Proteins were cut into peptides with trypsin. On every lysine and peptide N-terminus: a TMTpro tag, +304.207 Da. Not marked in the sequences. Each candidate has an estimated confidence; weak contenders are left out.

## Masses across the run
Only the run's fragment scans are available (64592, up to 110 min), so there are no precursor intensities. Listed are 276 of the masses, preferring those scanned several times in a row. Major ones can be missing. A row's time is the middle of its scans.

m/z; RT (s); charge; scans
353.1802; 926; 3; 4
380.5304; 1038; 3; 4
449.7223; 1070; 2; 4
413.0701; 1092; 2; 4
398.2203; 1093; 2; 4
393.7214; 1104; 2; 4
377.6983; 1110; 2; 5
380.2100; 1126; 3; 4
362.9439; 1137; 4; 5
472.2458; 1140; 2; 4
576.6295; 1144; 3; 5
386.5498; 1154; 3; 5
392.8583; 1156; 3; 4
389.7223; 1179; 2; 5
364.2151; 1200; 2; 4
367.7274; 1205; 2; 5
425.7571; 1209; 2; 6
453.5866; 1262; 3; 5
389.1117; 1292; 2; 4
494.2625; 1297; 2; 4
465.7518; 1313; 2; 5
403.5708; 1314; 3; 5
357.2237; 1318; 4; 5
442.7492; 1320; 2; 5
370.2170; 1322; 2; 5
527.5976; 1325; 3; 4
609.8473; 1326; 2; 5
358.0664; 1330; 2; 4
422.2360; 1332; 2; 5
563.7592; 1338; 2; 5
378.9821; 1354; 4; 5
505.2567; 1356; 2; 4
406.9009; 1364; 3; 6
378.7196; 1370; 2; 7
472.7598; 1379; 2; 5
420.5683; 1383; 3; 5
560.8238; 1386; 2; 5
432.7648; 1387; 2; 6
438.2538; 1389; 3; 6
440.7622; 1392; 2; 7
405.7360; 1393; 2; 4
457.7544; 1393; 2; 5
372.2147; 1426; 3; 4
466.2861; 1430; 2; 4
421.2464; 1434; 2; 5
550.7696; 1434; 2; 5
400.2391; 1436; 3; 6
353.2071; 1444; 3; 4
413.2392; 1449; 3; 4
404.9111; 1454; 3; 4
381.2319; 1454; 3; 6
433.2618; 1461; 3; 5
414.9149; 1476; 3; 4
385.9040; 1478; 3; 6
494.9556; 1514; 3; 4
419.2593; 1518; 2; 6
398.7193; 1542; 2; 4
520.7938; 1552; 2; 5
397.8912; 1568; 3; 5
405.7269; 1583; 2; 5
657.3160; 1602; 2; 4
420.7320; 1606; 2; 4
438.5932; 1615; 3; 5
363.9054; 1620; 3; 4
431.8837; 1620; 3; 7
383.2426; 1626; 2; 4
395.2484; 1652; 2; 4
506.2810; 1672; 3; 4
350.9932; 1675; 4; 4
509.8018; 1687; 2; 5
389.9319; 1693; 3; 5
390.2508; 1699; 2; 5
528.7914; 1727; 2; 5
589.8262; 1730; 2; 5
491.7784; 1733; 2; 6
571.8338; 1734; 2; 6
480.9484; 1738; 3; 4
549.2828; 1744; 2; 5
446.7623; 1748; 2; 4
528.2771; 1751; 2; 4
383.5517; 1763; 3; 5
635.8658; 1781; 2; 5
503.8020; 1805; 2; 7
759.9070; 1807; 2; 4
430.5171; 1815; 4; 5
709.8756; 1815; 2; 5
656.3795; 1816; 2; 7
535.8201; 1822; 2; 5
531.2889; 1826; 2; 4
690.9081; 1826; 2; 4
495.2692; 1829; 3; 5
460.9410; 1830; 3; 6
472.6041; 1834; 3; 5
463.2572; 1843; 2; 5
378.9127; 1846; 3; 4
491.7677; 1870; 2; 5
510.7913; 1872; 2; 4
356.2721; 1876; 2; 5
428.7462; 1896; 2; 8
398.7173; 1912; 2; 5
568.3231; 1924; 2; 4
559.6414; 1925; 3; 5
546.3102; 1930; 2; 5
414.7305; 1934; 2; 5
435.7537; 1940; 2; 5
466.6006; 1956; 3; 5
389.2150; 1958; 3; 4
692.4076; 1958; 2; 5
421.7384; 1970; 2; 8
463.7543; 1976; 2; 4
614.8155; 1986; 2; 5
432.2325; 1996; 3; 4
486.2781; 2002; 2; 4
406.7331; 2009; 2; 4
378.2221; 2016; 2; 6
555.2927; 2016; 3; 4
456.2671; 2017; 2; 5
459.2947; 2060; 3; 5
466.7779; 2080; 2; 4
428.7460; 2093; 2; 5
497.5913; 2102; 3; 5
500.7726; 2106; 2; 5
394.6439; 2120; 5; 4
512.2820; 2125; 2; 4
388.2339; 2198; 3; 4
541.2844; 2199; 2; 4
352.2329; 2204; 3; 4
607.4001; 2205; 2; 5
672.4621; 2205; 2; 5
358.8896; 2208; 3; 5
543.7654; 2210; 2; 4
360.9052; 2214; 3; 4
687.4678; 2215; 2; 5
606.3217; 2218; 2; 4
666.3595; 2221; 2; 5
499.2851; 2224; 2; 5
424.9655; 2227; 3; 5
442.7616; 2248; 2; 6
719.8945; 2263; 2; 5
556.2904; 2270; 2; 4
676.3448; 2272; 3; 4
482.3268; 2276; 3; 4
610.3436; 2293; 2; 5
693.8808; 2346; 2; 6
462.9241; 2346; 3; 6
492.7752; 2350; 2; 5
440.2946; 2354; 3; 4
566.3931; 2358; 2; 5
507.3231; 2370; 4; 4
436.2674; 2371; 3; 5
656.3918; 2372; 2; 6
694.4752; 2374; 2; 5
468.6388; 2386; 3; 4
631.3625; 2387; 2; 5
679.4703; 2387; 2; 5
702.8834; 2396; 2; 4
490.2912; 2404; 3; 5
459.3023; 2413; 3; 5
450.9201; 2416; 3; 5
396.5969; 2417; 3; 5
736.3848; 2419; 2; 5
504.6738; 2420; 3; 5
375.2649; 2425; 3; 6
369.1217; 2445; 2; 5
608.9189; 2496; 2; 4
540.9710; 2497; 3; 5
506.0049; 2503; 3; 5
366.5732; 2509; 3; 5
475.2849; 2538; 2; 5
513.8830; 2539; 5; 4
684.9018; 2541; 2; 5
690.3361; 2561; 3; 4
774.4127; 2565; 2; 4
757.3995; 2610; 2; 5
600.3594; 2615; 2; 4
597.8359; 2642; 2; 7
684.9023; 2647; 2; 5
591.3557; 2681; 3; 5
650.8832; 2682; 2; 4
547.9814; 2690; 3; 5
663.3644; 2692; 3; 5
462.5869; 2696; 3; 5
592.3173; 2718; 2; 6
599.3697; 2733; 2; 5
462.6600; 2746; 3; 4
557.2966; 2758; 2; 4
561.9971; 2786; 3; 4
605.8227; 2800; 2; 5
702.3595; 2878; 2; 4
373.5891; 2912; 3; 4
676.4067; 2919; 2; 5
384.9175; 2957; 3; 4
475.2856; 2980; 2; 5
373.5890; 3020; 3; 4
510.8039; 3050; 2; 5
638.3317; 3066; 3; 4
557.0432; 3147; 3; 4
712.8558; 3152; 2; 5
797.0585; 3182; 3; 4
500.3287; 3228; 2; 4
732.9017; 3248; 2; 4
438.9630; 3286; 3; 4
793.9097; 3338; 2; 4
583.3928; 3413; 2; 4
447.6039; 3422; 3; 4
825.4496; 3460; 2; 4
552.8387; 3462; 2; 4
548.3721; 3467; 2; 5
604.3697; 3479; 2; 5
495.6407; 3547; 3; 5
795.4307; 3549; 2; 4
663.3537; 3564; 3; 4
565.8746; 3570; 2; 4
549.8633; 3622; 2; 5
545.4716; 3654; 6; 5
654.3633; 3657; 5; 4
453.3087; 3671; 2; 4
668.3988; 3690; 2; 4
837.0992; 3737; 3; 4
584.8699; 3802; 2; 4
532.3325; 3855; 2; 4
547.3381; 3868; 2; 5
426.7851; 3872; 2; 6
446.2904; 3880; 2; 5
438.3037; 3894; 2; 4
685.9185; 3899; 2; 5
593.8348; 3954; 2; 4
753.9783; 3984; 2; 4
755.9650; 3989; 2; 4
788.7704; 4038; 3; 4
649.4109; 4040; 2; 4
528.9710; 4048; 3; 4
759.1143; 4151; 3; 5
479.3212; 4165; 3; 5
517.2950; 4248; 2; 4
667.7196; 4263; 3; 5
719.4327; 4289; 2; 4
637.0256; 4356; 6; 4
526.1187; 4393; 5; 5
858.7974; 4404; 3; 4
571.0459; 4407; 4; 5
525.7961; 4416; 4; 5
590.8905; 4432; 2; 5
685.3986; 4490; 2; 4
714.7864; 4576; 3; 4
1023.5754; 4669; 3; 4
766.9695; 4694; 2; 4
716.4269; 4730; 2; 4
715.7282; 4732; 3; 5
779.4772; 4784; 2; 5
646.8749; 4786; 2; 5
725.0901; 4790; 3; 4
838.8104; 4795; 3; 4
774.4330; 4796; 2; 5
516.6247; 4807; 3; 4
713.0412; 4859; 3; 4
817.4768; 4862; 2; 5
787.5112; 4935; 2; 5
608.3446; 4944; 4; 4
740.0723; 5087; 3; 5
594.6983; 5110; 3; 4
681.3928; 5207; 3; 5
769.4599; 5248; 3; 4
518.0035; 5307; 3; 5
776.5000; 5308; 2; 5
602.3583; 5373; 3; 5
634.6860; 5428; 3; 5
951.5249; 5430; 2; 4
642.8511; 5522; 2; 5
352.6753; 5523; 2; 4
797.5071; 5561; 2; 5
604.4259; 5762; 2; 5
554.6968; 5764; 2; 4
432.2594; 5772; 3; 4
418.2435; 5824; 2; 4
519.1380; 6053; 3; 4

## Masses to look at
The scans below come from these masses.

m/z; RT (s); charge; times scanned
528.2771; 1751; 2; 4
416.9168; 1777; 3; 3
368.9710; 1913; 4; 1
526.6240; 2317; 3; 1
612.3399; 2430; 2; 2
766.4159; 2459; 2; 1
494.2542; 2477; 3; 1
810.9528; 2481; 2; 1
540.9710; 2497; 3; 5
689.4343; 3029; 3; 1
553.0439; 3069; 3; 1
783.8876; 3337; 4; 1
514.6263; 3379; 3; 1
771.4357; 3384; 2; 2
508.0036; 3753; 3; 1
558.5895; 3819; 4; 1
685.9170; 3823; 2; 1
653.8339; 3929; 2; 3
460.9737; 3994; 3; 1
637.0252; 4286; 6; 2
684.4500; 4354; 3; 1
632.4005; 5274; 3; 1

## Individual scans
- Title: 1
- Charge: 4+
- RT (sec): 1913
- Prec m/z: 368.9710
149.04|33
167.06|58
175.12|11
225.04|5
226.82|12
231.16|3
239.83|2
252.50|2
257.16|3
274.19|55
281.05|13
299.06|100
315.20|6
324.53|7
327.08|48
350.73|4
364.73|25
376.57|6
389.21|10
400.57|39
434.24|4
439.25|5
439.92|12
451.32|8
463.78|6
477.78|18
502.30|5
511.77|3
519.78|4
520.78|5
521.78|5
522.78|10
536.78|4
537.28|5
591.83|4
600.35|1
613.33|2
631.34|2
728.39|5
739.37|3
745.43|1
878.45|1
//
Fragment ions: y1 (175.12) | y2 (274.19) | y3 (389.21) | y4 (502.30) | y5 (631.34) | y6 (728.39) | b1(2+) (231.16) | b5(3+) (324.53) | b7(2+) (600.35) | b7(3+) (400.57) | y2-17 (257.16) | y5-18 (613.33) | b3-17(2+) (364.73) | b5-17(2+) (477.78) | b7-17(2+) (591.83)
Sequence: RQRPELDVR, probability 99%

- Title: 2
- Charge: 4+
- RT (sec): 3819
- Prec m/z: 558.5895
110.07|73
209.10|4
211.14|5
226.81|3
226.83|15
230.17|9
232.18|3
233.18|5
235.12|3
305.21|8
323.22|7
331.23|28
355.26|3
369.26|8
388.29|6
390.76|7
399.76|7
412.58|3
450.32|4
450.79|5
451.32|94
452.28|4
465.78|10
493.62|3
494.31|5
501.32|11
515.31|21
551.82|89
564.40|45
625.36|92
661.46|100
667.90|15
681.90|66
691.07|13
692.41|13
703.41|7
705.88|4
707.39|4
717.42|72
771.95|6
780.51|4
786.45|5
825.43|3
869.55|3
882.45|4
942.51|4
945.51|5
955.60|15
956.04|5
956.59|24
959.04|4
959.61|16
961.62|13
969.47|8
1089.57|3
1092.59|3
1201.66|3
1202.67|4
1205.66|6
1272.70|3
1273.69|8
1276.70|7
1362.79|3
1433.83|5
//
Fragment ions: y1 (451.32) | y2 (564.40) | y3 (661.46) | y3(2+) (331.23) | y4(2+) (399.76) | y5 (869.55) | b1(2+) (369.26) | b2(2+) (450.79) | b3(2+) (494.31) | b4(2+) (551.82) | b5(2+) (625.36) | b6 (1362.79) | b6(2+) (681.90) | b7 (1433.83) | b7(2+) (717.42) | y4-18 (780.51) | a3 (959.61) | int(AH) (209.10) | int(PI) (211.14) | int(HP) (235.12) | H immonium (110.07) | intact tag (305.21)
Sequence: KYSDFIAHPIK, probability 99%

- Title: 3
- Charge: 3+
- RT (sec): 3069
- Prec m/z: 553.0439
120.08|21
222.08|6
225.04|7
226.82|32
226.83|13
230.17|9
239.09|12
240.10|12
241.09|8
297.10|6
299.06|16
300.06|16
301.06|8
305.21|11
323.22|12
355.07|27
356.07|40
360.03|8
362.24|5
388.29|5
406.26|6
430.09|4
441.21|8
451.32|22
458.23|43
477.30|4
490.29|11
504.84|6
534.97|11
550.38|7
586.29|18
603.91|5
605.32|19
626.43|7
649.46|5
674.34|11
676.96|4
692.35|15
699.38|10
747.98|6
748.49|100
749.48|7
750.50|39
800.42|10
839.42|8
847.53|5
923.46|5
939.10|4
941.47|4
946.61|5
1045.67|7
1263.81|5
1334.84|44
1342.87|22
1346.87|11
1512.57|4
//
Fragment ions: y1 (451.32) | y2 (550.38) | y3 (649.46) | y6(2+) (626.43) | b1 (406.26) | b2 (477.30) | b4(2+) (504.84) | b6(2+) (603.91) | intact tag (305.21)
Sequence: TAVKVVK, probability 75% / anything else, probability 25%

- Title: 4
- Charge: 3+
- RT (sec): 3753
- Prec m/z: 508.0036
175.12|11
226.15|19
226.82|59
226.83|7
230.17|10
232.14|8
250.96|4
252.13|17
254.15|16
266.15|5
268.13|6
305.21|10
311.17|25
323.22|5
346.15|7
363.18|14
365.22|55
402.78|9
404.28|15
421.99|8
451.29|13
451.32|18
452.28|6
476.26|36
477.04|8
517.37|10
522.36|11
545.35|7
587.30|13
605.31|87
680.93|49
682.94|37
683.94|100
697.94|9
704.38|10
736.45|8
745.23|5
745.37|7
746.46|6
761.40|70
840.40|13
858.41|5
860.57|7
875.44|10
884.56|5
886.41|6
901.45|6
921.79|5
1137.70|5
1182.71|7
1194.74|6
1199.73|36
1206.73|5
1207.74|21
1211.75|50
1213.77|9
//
Fragment ions: y1 (451.32) | y2 (522.36) | y4 (736.45) | b1 (404.28) | b2 (517.37) | b5(2+) (451.29) | b5-17 (884.56) | intact tag (305.21)
Sequence: VLLRDVAK, probability 90%

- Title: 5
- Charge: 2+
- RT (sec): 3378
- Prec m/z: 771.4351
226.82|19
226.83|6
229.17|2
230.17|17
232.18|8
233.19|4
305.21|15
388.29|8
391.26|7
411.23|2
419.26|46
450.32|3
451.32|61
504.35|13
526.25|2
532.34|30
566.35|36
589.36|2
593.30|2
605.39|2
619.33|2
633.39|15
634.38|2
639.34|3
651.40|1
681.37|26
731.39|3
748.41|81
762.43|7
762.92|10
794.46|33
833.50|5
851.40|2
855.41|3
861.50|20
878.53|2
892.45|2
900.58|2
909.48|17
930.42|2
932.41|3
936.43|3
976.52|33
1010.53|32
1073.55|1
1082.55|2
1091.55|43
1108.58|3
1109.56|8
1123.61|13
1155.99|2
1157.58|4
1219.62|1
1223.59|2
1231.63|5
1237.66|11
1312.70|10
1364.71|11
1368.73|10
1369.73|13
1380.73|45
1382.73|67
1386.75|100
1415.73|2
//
Fragment ions: y1 (451.32) | y2 (566.35) | y3 (681.37) | y4 (794.46) | y5 (909.48) | y6 (1010.53) | y7 (1123.61) | b1 (419.26) | b2 (532.34) | b3 (633.39) | b4 (748.41) | b5 (861.50) | b6 (976.52) | b7 (1091.55) | y5-17 (892.45) | b4-17 (731.39) | b7-18 (1073.55) | a1 (391.26) | a2 (504.35) | a3 (605.39) | a5 (833.50) | p-18(2+) (762.43) | p-17(2+) (762.92) | intact tag (305.21)
Sequence: NITDIDDK, probability 99%

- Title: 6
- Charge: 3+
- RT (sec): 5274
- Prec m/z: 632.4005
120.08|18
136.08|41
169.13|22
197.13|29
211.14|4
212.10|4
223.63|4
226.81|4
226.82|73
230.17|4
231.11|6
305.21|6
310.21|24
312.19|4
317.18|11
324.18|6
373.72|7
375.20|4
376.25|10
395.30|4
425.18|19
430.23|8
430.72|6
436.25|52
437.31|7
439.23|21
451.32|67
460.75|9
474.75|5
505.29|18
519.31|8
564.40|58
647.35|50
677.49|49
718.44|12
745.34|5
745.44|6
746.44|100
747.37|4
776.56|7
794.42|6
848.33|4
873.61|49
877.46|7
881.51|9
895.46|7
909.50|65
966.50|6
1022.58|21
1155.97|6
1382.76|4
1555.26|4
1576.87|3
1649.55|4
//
Fragment ions: y1 (451.32) | y2 (564.40) | y3 (677.49) | y4 (776.56) | y5 (873.61) | y5(2+) (437.31) | b1 (376.25) | b2 (505.29) | b4 (746.44) | b5 (909.50) | b6 (1022.58) | a4 (718.44) | a5 (881.51) | int(PV-28) (169.13) | int(PV) (197.13) | int(IP) (211.14) | int(IPV) (310.21) | Y immonium (136.08) | intact tag (305.21)
Sequence: AEQIYIPVLIK, probability 99%

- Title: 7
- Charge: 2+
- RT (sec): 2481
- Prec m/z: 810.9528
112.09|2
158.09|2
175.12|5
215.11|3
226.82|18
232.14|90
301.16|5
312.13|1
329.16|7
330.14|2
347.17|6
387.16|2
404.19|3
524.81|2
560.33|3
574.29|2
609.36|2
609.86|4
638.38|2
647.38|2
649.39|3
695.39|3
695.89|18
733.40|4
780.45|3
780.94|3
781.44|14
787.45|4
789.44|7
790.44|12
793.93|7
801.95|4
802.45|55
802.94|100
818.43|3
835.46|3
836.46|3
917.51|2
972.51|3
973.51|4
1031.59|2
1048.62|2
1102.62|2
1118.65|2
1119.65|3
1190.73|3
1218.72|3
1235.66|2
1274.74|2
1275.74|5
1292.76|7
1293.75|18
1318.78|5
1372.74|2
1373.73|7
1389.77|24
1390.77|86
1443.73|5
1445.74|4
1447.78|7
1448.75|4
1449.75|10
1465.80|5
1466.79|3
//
Fragment ions: y1 (175.12) | y2 (232.14) | y3 (347.17) | y4 (404.19) | y6 (574.29) | y10 (972.51) | b3 (649.39) | b5 (835.46) | b8 (1118.65) | b9(2+) (609.36) | b10 (1274.74) | b11 (1389.77) | b11(2+) (695.39) | y1-17 (158.09) | y2-17 (215.11) | y3-18 (329.16) | y3-17 (330.14) | y4-17 (387.16) | b5-17 (818.43) | b6-17 (917.51) | b11-17 (1372.74) | p-18(2+) (801.95) | R-17 immonium (112.09) | b5 iso1 (836.46) | b8 iso1 (1119.65)
Sequence: STRGEVLAVGN[+0.9840]GR, probability 99%

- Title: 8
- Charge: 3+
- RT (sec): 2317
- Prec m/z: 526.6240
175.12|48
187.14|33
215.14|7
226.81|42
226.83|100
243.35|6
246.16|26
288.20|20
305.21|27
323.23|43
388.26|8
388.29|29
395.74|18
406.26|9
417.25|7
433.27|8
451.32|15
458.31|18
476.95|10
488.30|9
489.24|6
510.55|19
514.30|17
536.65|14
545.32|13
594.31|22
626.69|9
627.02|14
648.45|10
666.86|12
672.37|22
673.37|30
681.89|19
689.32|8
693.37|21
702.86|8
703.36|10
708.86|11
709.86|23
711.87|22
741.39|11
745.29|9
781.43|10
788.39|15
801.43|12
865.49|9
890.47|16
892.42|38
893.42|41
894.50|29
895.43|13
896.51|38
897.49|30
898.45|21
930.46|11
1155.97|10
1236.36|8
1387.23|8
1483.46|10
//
Fragment ions: y1 (175.12) | y2 (246.16) | y4 (489.24) | y6 (689.32) | y7 (788.39) | b4(2+) (395.74) | b7(2+) (545.32) | b9(2+) (666.86) | b10-18(2+) (693.37) | intact tag (305.21)
Sequence: LRTDVAENEAR, probability 50% / anything else, probability 50%

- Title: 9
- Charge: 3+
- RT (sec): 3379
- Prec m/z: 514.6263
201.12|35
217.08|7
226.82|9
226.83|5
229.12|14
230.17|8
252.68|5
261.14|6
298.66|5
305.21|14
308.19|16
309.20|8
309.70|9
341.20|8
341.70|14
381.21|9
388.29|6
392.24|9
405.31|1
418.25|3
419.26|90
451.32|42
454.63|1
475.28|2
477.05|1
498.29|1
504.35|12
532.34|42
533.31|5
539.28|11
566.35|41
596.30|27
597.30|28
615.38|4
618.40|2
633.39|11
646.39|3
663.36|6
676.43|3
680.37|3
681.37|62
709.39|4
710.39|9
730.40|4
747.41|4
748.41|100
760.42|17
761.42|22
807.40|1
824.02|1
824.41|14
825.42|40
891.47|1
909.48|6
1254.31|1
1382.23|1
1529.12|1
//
The same neutral mass as scan 5, at another charge and at about the same time. The peaks in common include that scan's b1, b2, b3, b4, y1, y2, y3 and y5.
Fragment ions: y1 (451.32) | y2 (566.35) | y3 (681.37) | y5 (909.48) | b1 (419.26) | b2 (532.34) | b3 (633.39) | b4 (748.41) | y3-18 (663.36) | y5-18 (891.47) | b3-18 (615.38) | b4-18 (730.40) | a2 (504.35) | int(DI-28) (201.12) | int(TD) (217.08) | int(DI) (229.12) | intact tag (305.21)
Sequence: NITDIDDK, probability 99%

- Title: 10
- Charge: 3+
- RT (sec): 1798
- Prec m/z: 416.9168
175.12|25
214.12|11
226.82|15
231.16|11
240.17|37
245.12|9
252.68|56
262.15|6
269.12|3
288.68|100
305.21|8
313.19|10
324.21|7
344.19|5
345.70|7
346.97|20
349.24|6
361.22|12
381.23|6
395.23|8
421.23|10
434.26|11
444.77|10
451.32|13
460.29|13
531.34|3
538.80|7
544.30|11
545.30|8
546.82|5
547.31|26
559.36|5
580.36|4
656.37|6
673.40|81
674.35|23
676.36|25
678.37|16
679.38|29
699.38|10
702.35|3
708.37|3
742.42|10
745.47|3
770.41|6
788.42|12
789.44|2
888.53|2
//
Fragment ions: y1 (175.12) | y2 (262.15) | y3 (361.22) | y4 (460.29) | y5 (559.36) | y6 (673.40) | y7 (788.42) | b1(2+) (231.16) | b2(2+) (288.68) | b3(2+) (345.70) | b4(2+) (395.23) | b5(2+) (444.77) | y2-17 (245.12) | y3-17 (344.19) | y6-17 (656.37) | y7-18 (770.41) | int(NV) (214.12) | int(NVV) (313.19) | intact tag (305.21)
Sequence: RN[+0.9840]NVVVSR, probability 99%

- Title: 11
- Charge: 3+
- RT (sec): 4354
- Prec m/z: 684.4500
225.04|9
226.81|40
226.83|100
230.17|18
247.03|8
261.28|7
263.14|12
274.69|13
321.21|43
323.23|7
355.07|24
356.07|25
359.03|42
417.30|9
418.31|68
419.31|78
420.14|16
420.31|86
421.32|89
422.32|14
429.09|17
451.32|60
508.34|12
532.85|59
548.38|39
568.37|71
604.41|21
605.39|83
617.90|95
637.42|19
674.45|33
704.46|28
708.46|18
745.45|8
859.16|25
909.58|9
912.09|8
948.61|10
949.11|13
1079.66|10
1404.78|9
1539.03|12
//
Fragment ions: y1 (451.32) | y2 (548.38) | y2(2+) (274.69) | y3 (605.39) | y4 (704.46) | b4(2+) (532.85) | b5(2+) (568.37) | b6(2+) (617.90) | b7(2+) (674.45)
Sequence: KVIDAVIVGPK, probability 90%

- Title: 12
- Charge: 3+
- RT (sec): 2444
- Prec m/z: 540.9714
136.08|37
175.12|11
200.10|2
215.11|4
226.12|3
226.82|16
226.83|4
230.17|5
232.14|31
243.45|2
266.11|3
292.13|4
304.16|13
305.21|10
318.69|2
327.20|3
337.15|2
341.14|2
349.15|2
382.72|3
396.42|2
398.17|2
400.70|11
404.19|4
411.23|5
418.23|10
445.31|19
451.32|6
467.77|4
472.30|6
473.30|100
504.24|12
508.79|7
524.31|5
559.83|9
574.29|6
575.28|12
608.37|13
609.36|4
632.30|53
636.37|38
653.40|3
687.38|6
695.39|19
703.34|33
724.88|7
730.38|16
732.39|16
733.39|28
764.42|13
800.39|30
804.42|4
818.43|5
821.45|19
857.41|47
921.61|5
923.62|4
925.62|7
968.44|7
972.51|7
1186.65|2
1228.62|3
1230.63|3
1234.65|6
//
Same neutral mass as scan 7, in a different charge state. Recurring here: scan 7's b9(2+), b11(2+), y1, y2, y4, y6 and y10.
Fragment ions: y1 (175.12) | y2 (232.14) | y4 (404.19) | y6 (574.29) | y7 (687.38) | y10 (972.51) | b5(2+) (418.23) | b6(2+) (467.77) | b7(2+) (524.31) | b8(2+) (559.83) | b9(2+) (609.36) | b11(2+) (695.39) | y2-17 (215.11) | b5-17 (818.43) | intact tag (305.21)
Sequence: STRGEVLAVGN[+0.9840]GR, probability 98%

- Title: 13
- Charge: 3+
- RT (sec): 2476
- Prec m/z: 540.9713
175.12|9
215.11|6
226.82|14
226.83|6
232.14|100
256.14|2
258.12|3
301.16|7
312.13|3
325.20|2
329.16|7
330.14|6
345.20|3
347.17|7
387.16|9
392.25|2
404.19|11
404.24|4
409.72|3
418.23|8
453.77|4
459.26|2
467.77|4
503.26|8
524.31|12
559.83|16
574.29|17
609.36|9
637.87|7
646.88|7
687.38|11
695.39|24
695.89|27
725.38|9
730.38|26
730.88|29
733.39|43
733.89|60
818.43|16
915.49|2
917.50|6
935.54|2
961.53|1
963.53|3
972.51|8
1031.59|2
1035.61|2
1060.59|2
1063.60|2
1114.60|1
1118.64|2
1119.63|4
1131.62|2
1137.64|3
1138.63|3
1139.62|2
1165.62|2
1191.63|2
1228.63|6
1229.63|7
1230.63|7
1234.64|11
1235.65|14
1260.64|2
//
Same precursor as scan 12. Shared peaks include scan 12's b9(2+), b11(2+), y1, y2, y4, y6, y7 and y10.
Fragment ions: y1 (175.12) | y2 (232.14) | y3 (347.17) | y4 (404.19) | y5 (503.26) | y6 (574.29) | y7 (687.38) | y9 (915.49) | y10 (972.51) | b1 (392.25) | b3(2+) (325.20) | b5(2+) (418.23) | b6(2+) (467.77) | b7(2+) (524.31) | b8 (1118.64) | b8(2+) (559.83) | b9(2+) (609.36) | b10(2+) (637.87) | b11(2+) (695.39) | y2-17 (215.11) | y3-18 (329.16) | y3-17 (330.14) | y4-17 (387.16) | b4-17(2+) (345.20) | b5-17 (818.43) | b5-17(2+) (409.72) | b6-17 (917.50) | b6-17(2+) (459.26) | b11(2+) iso1 (695.89)
Sequence: STRGEVLAVGN[+0.9840]GR, probability 99%

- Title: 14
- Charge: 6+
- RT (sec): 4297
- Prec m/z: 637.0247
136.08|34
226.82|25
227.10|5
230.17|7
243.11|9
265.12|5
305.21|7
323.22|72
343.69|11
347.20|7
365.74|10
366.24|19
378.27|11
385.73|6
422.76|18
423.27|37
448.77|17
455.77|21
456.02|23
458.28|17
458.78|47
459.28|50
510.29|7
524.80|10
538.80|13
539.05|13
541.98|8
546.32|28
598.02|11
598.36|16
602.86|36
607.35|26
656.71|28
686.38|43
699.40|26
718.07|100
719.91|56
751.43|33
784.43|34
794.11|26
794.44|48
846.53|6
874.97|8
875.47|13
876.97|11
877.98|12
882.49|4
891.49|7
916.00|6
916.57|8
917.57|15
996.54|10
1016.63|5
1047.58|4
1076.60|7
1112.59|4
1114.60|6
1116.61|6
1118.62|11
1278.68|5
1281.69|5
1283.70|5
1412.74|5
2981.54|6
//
Fragment ions: -
Sequence: none found

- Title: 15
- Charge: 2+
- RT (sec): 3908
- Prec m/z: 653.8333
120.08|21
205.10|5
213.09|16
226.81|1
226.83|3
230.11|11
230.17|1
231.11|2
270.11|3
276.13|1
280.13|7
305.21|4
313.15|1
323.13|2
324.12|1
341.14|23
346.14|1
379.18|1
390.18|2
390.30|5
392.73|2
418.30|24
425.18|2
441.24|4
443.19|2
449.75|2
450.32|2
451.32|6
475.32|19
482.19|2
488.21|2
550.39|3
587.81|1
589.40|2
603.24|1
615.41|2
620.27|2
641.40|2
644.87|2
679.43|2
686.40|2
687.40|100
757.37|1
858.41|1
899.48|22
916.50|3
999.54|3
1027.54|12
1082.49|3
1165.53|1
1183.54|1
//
Fragment ions: y3 (280.13) | y6 (620.27) | b1 (418.30) | b2 (475.32) | b4 (687.40) | b6 (899.48) | b7 (1027.54) | y4-18 (390.18) | y6-17 (603.24) | a1 (390.30) | a7 (999.54) | int(FG) (205.10) | int(PD) (213.09) | int(GPD) (270.11) | int(QF) (276.13) | int(PDQ) (341.14) | int(PDQF) (488.21) | F immonium (120.08) | intact tag (305.21)
Sequence: LGPDPDQFGG, probability 99%

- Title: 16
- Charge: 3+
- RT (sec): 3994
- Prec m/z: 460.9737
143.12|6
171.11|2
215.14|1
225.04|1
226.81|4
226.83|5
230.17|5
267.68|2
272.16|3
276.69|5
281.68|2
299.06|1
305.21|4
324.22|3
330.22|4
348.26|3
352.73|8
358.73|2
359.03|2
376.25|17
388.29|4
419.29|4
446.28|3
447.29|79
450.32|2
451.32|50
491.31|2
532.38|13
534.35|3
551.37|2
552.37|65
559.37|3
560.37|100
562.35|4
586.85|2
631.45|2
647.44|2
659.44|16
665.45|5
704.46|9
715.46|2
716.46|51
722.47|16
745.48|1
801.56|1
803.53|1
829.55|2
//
Fragment ions: y1 (451.32) | y2 (552.37) | y2(2+) (276.69) | y3 (665.45) | y4 (722.47) | b1 (376.25) | b2 (447.29) | b3 (560.37) | b4 (659.44) | b5 (716.46) | b6 (829.55) | y2-18 (534.35) | y2-18(2+) (267.68) | y3-18 (647.44) | y3-18(2+) (324.22) | y4-18 (704.46) | y4-18(2+) (352.73) | y5-18 (803.53) | a1 (348.26) | a2 (419.29) | a3 (532.38) | a4 (631.45) | a6 (801.56) | int(GL-28) (143.12) | int(GL) (171.11) | int(LT) (215.14) | int(GLT) (272.16) | intact tag (305.21)
Sequence: AAIVGLTK, probability 99%

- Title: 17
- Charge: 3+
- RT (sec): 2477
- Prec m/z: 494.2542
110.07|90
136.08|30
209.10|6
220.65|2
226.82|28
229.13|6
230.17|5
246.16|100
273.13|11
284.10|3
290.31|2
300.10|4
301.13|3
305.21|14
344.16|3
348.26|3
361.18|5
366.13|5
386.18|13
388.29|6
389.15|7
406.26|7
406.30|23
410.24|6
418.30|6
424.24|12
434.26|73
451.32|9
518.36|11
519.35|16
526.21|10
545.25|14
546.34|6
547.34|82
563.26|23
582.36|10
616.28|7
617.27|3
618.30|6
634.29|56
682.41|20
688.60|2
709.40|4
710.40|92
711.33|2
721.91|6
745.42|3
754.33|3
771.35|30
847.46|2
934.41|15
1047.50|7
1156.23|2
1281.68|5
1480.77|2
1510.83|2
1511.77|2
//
Fragment ions: y2 (246.16) | y3 (361.18) | y4 (563.26) | y5 (634.29) | y6 (771.35) | y6(2+) (386.18) | y7 (934.41) | y8 (1047.50) | b1 (434.26) | b2 (547.34) | b3 (710.40) | b4 (847.46) | b4(2+) (424.24) | b7(2+) (618.30) | y2-17 (229.13) | y3-17 (344.16) | y4-18 (545.25) | y4-18(2+) (273.13) | y5-18 (616.28) | y5-17 (617.27) | y6-17 (754.33) | a1 (406.26) | a2 (519.35) | a3 (682.41) | int(HA) (209.10) | int(YH) (301.13) | int(AW[+15.9949]D) (389.15) | int(HAW[+15.9949]D) (526.21) | H immonium (110.07) | Y immonium (136.08) | intact tag (305.21)
Sequence: EIYHAW[+15.9949]DAR, probability 90%

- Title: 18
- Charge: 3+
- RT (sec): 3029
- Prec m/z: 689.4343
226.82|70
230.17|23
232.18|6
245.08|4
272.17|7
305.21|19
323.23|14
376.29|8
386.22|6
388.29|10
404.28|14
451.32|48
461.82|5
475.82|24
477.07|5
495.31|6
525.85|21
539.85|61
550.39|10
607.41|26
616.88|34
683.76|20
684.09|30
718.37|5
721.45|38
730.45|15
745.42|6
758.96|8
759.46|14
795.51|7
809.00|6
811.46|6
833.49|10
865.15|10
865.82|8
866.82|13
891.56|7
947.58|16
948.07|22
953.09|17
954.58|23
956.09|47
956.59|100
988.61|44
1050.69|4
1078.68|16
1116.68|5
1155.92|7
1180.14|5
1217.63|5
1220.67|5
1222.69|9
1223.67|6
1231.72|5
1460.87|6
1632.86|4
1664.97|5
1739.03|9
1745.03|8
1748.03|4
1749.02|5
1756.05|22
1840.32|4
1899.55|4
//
Fragment ions: y1 (451.32) | y2 (550.39) | y3 (607.41) | y4 (721.45) | y6 (891.56) | y7 (988.61) | b1 (404.28) | b3(2+) (475.82) | b4 (1078.68) | b4(2+) (539.85) | b6(2+) (616.88) | b8(2+) (730.45) | b9(2+) (758.96) | a1 (376.29) | a4 (1050.69) | p-17(3+) (683.76) | intact tag (305.21) | p-17(3+) iso1 (684.09) | b9(2+) iso1 (759.46)
Sequence: VKNQPGINGVK, probability 99%

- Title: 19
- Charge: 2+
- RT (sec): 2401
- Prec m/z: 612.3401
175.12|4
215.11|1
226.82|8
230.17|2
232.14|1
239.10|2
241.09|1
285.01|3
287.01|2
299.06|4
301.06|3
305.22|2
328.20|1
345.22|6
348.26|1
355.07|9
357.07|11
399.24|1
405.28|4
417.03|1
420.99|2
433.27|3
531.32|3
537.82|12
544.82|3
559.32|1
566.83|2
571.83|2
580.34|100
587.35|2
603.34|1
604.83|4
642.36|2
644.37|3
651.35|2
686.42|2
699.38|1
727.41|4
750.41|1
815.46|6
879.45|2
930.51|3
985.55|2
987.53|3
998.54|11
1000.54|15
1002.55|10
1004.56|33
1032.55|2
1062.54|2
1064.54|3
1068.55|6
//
Fragment ions: y1 (175.12) | y2 (232.14) | y3 (345.22) | y6 (644.37) | b1 (433.27) | b3 (651.35) | b4 (750.41) | b5 (879.45) | y2-17 (215.11) | y3-17 (328.20) | y7-64 (727.41) | b3-64 (587.35) | b4-64 (686.42) | b5-64 (815.46) | a1 (405.28) | p-64(2+) (580.34) | p-18(2+) (603.34) | intact tag (305.22)
Sequence: QM[+15.9949]AVEIGR, probability 90%

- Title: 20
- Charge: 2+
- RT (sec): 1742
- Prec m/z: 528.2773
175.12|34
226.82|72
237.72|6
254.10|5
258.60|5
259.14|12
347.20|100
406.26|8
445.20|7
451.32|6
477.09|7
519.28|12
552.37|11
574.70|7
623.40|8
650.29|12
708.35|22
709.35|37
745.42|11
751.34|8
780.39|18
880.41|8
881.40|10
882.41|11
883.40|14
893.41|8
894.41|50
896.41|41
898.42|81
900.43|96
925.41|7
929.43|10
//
Fragment ions: y1 (175.12) | y3 (347.20) | y6 (650.29) | b1 (406.26) | b4 (709.35) | b5 (780.39) | y2-17 (259.14) | y4-17 (445.20) | p-18(2+) (519.28)
Sequence: TMGDATR, probability 85% / anything else, probability 15%

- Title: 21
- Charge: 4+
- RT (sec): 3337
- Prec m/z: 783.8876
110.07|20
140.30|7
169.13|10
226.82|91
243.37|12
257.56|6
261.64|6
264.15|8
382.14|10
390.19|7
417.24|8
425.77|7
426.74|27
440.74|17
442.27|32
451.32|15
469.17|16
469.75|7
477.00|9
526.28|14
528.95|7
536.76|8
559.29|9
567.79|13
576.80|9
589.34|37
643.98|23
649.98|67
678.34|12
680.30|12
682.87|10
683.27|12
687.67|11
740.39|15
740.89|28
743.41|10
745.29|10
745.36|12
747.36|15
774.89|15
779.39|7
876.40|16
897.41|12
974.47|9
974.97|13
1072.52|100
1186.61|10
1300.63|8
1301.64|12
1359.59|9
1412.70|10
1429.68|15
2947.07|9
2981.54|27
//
Fragment ions: y3 (417.24) | y6 (747.36) | y7 (876.40) | y9 (1072.52) | y9(2+) (536.76) | y11 (1300.63) | y12 (1429.68) | b1 (442.27) | b2 (589.34) | b4 (743.41) | b5(2+) (440.74) | b7(2+) (526.28) | b8(2+) (576.80) | b10(2+) (682.87) | b11(2+) (740.39) | b15(2+) (974.47) | b15(3+) (649.98) | b16(3+) (687.67) | b8-18(2+) (567.79) | b12-18(2+) (774.89) | p-18(4+) (779.39) | int(HED) (382.14) | int(DSHE) (469.17) | H immonium (110.07) | b15(2+) iso1 (974.97) | y11 iso1 (1301.64)
Sequence: HFPGHGNTIVDSHEDLPVENTDLER, probability 99%

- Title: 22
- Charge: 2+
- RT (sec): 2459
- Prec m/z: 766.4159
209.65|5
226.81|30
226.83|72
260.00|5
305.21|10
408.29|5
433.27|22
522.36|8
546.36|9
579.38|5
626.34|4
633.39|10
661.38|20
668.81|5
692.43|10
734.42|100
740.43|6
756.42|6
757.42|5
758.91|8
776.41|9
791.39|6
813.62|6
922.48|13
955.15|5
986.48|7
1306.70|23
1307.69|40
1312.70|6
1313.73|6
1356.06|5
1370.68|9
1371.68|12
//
Fragment ions: y2 (522.36) | y4 (756.42) | y6 (986.48) | b1 (433.27) | b2 (546.36) | b3 (661.38) | b4 (776.41) | y4-64 (692.43) | y6-64 (922.48) | a3 (633.39) | p-64(2+) (734.42) | p-18(2+) (757.42) | intact tag (305.21)
Sequence: QIN[+0.9840]DSM[+15.9949]AK, probability 99%

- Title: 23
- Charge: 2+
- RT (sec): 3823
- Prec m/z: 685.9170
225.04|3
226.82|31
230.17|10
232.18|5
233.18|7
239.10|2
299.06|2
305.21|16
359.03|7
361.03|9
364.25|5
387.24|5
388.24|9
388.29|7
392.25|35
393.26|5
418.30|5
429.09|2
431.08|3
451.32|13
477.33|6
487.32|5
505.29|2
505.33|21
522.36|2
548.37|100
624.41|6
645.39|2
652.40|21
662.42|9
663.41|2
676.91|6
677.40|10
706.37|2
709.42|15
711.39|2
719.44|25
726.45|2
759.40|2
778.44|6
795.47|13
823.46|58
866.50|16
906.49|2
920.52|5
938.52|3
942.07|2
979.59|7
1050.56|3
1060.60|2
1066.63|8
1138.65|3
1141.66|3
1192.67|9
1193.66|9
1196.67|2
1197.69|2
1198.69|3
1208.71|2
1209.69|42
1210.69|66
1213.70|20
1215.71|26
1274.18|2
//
Fragment ions: y1 (451.32) | y2 (548.37) | y3 (662.42) | y4 (719.44) | y5 (866.50) | y6 (979.59) | b1 (392.25) | b2 (505.33) | b3 (652.40) | b4 (709.42) | b5 (823.46) | b6 (920.52) | y3-17 (645.39) | b2-18 (487.32) | a1 (364.25) | a2 (477.33) | a3 (624.41) | a5 (795.47) | p-18(2+) (676.91) | p-17(2+) (677.40) | intact tag (305.21)
Sequence: SLFGNPK, probability 99%

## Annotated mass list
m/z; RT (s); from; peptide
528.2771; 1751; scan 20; TMGDATR
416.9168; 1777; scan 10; RN[+0.9840]NVVVSR
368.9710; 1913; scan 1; RQRPELDVR
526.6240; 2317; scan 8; LRTDVAENEAR (uncertain)
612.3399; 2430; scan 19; QM[+15.9949]AVEIGR
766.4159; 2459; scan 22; QIN[+0.9840]DSM[+15.9949]AK
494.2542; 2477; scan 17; EIYHAW[+15.9949]DAR
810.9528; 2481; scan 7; STRGEVLAVGN[+0.9840]GR
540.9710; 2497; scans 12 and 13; STRGEVLAVGN[+0.9840]GR
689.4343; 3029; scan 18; VKNQPGINGVK
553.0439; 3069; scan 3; TAVKVVK (uncertain)
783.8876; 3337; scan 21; HFPGHGNTIVDSHEDLPVENTDLER
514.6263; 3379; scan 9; NITDIDDK
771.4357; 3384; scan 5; NITDIDDK
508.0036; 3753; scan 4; VLLRDVAK
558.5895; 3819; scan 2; KYSDFIAHPIK
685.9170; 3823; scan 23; SLFGNPK
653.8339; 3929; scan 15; LGPDPDQFGG
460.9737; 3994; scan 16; AAIVGLTK
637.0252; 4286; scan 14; no label
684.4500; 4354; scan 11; KVIDAVIVGPK
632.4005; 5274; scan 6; AEQIYIPVLIK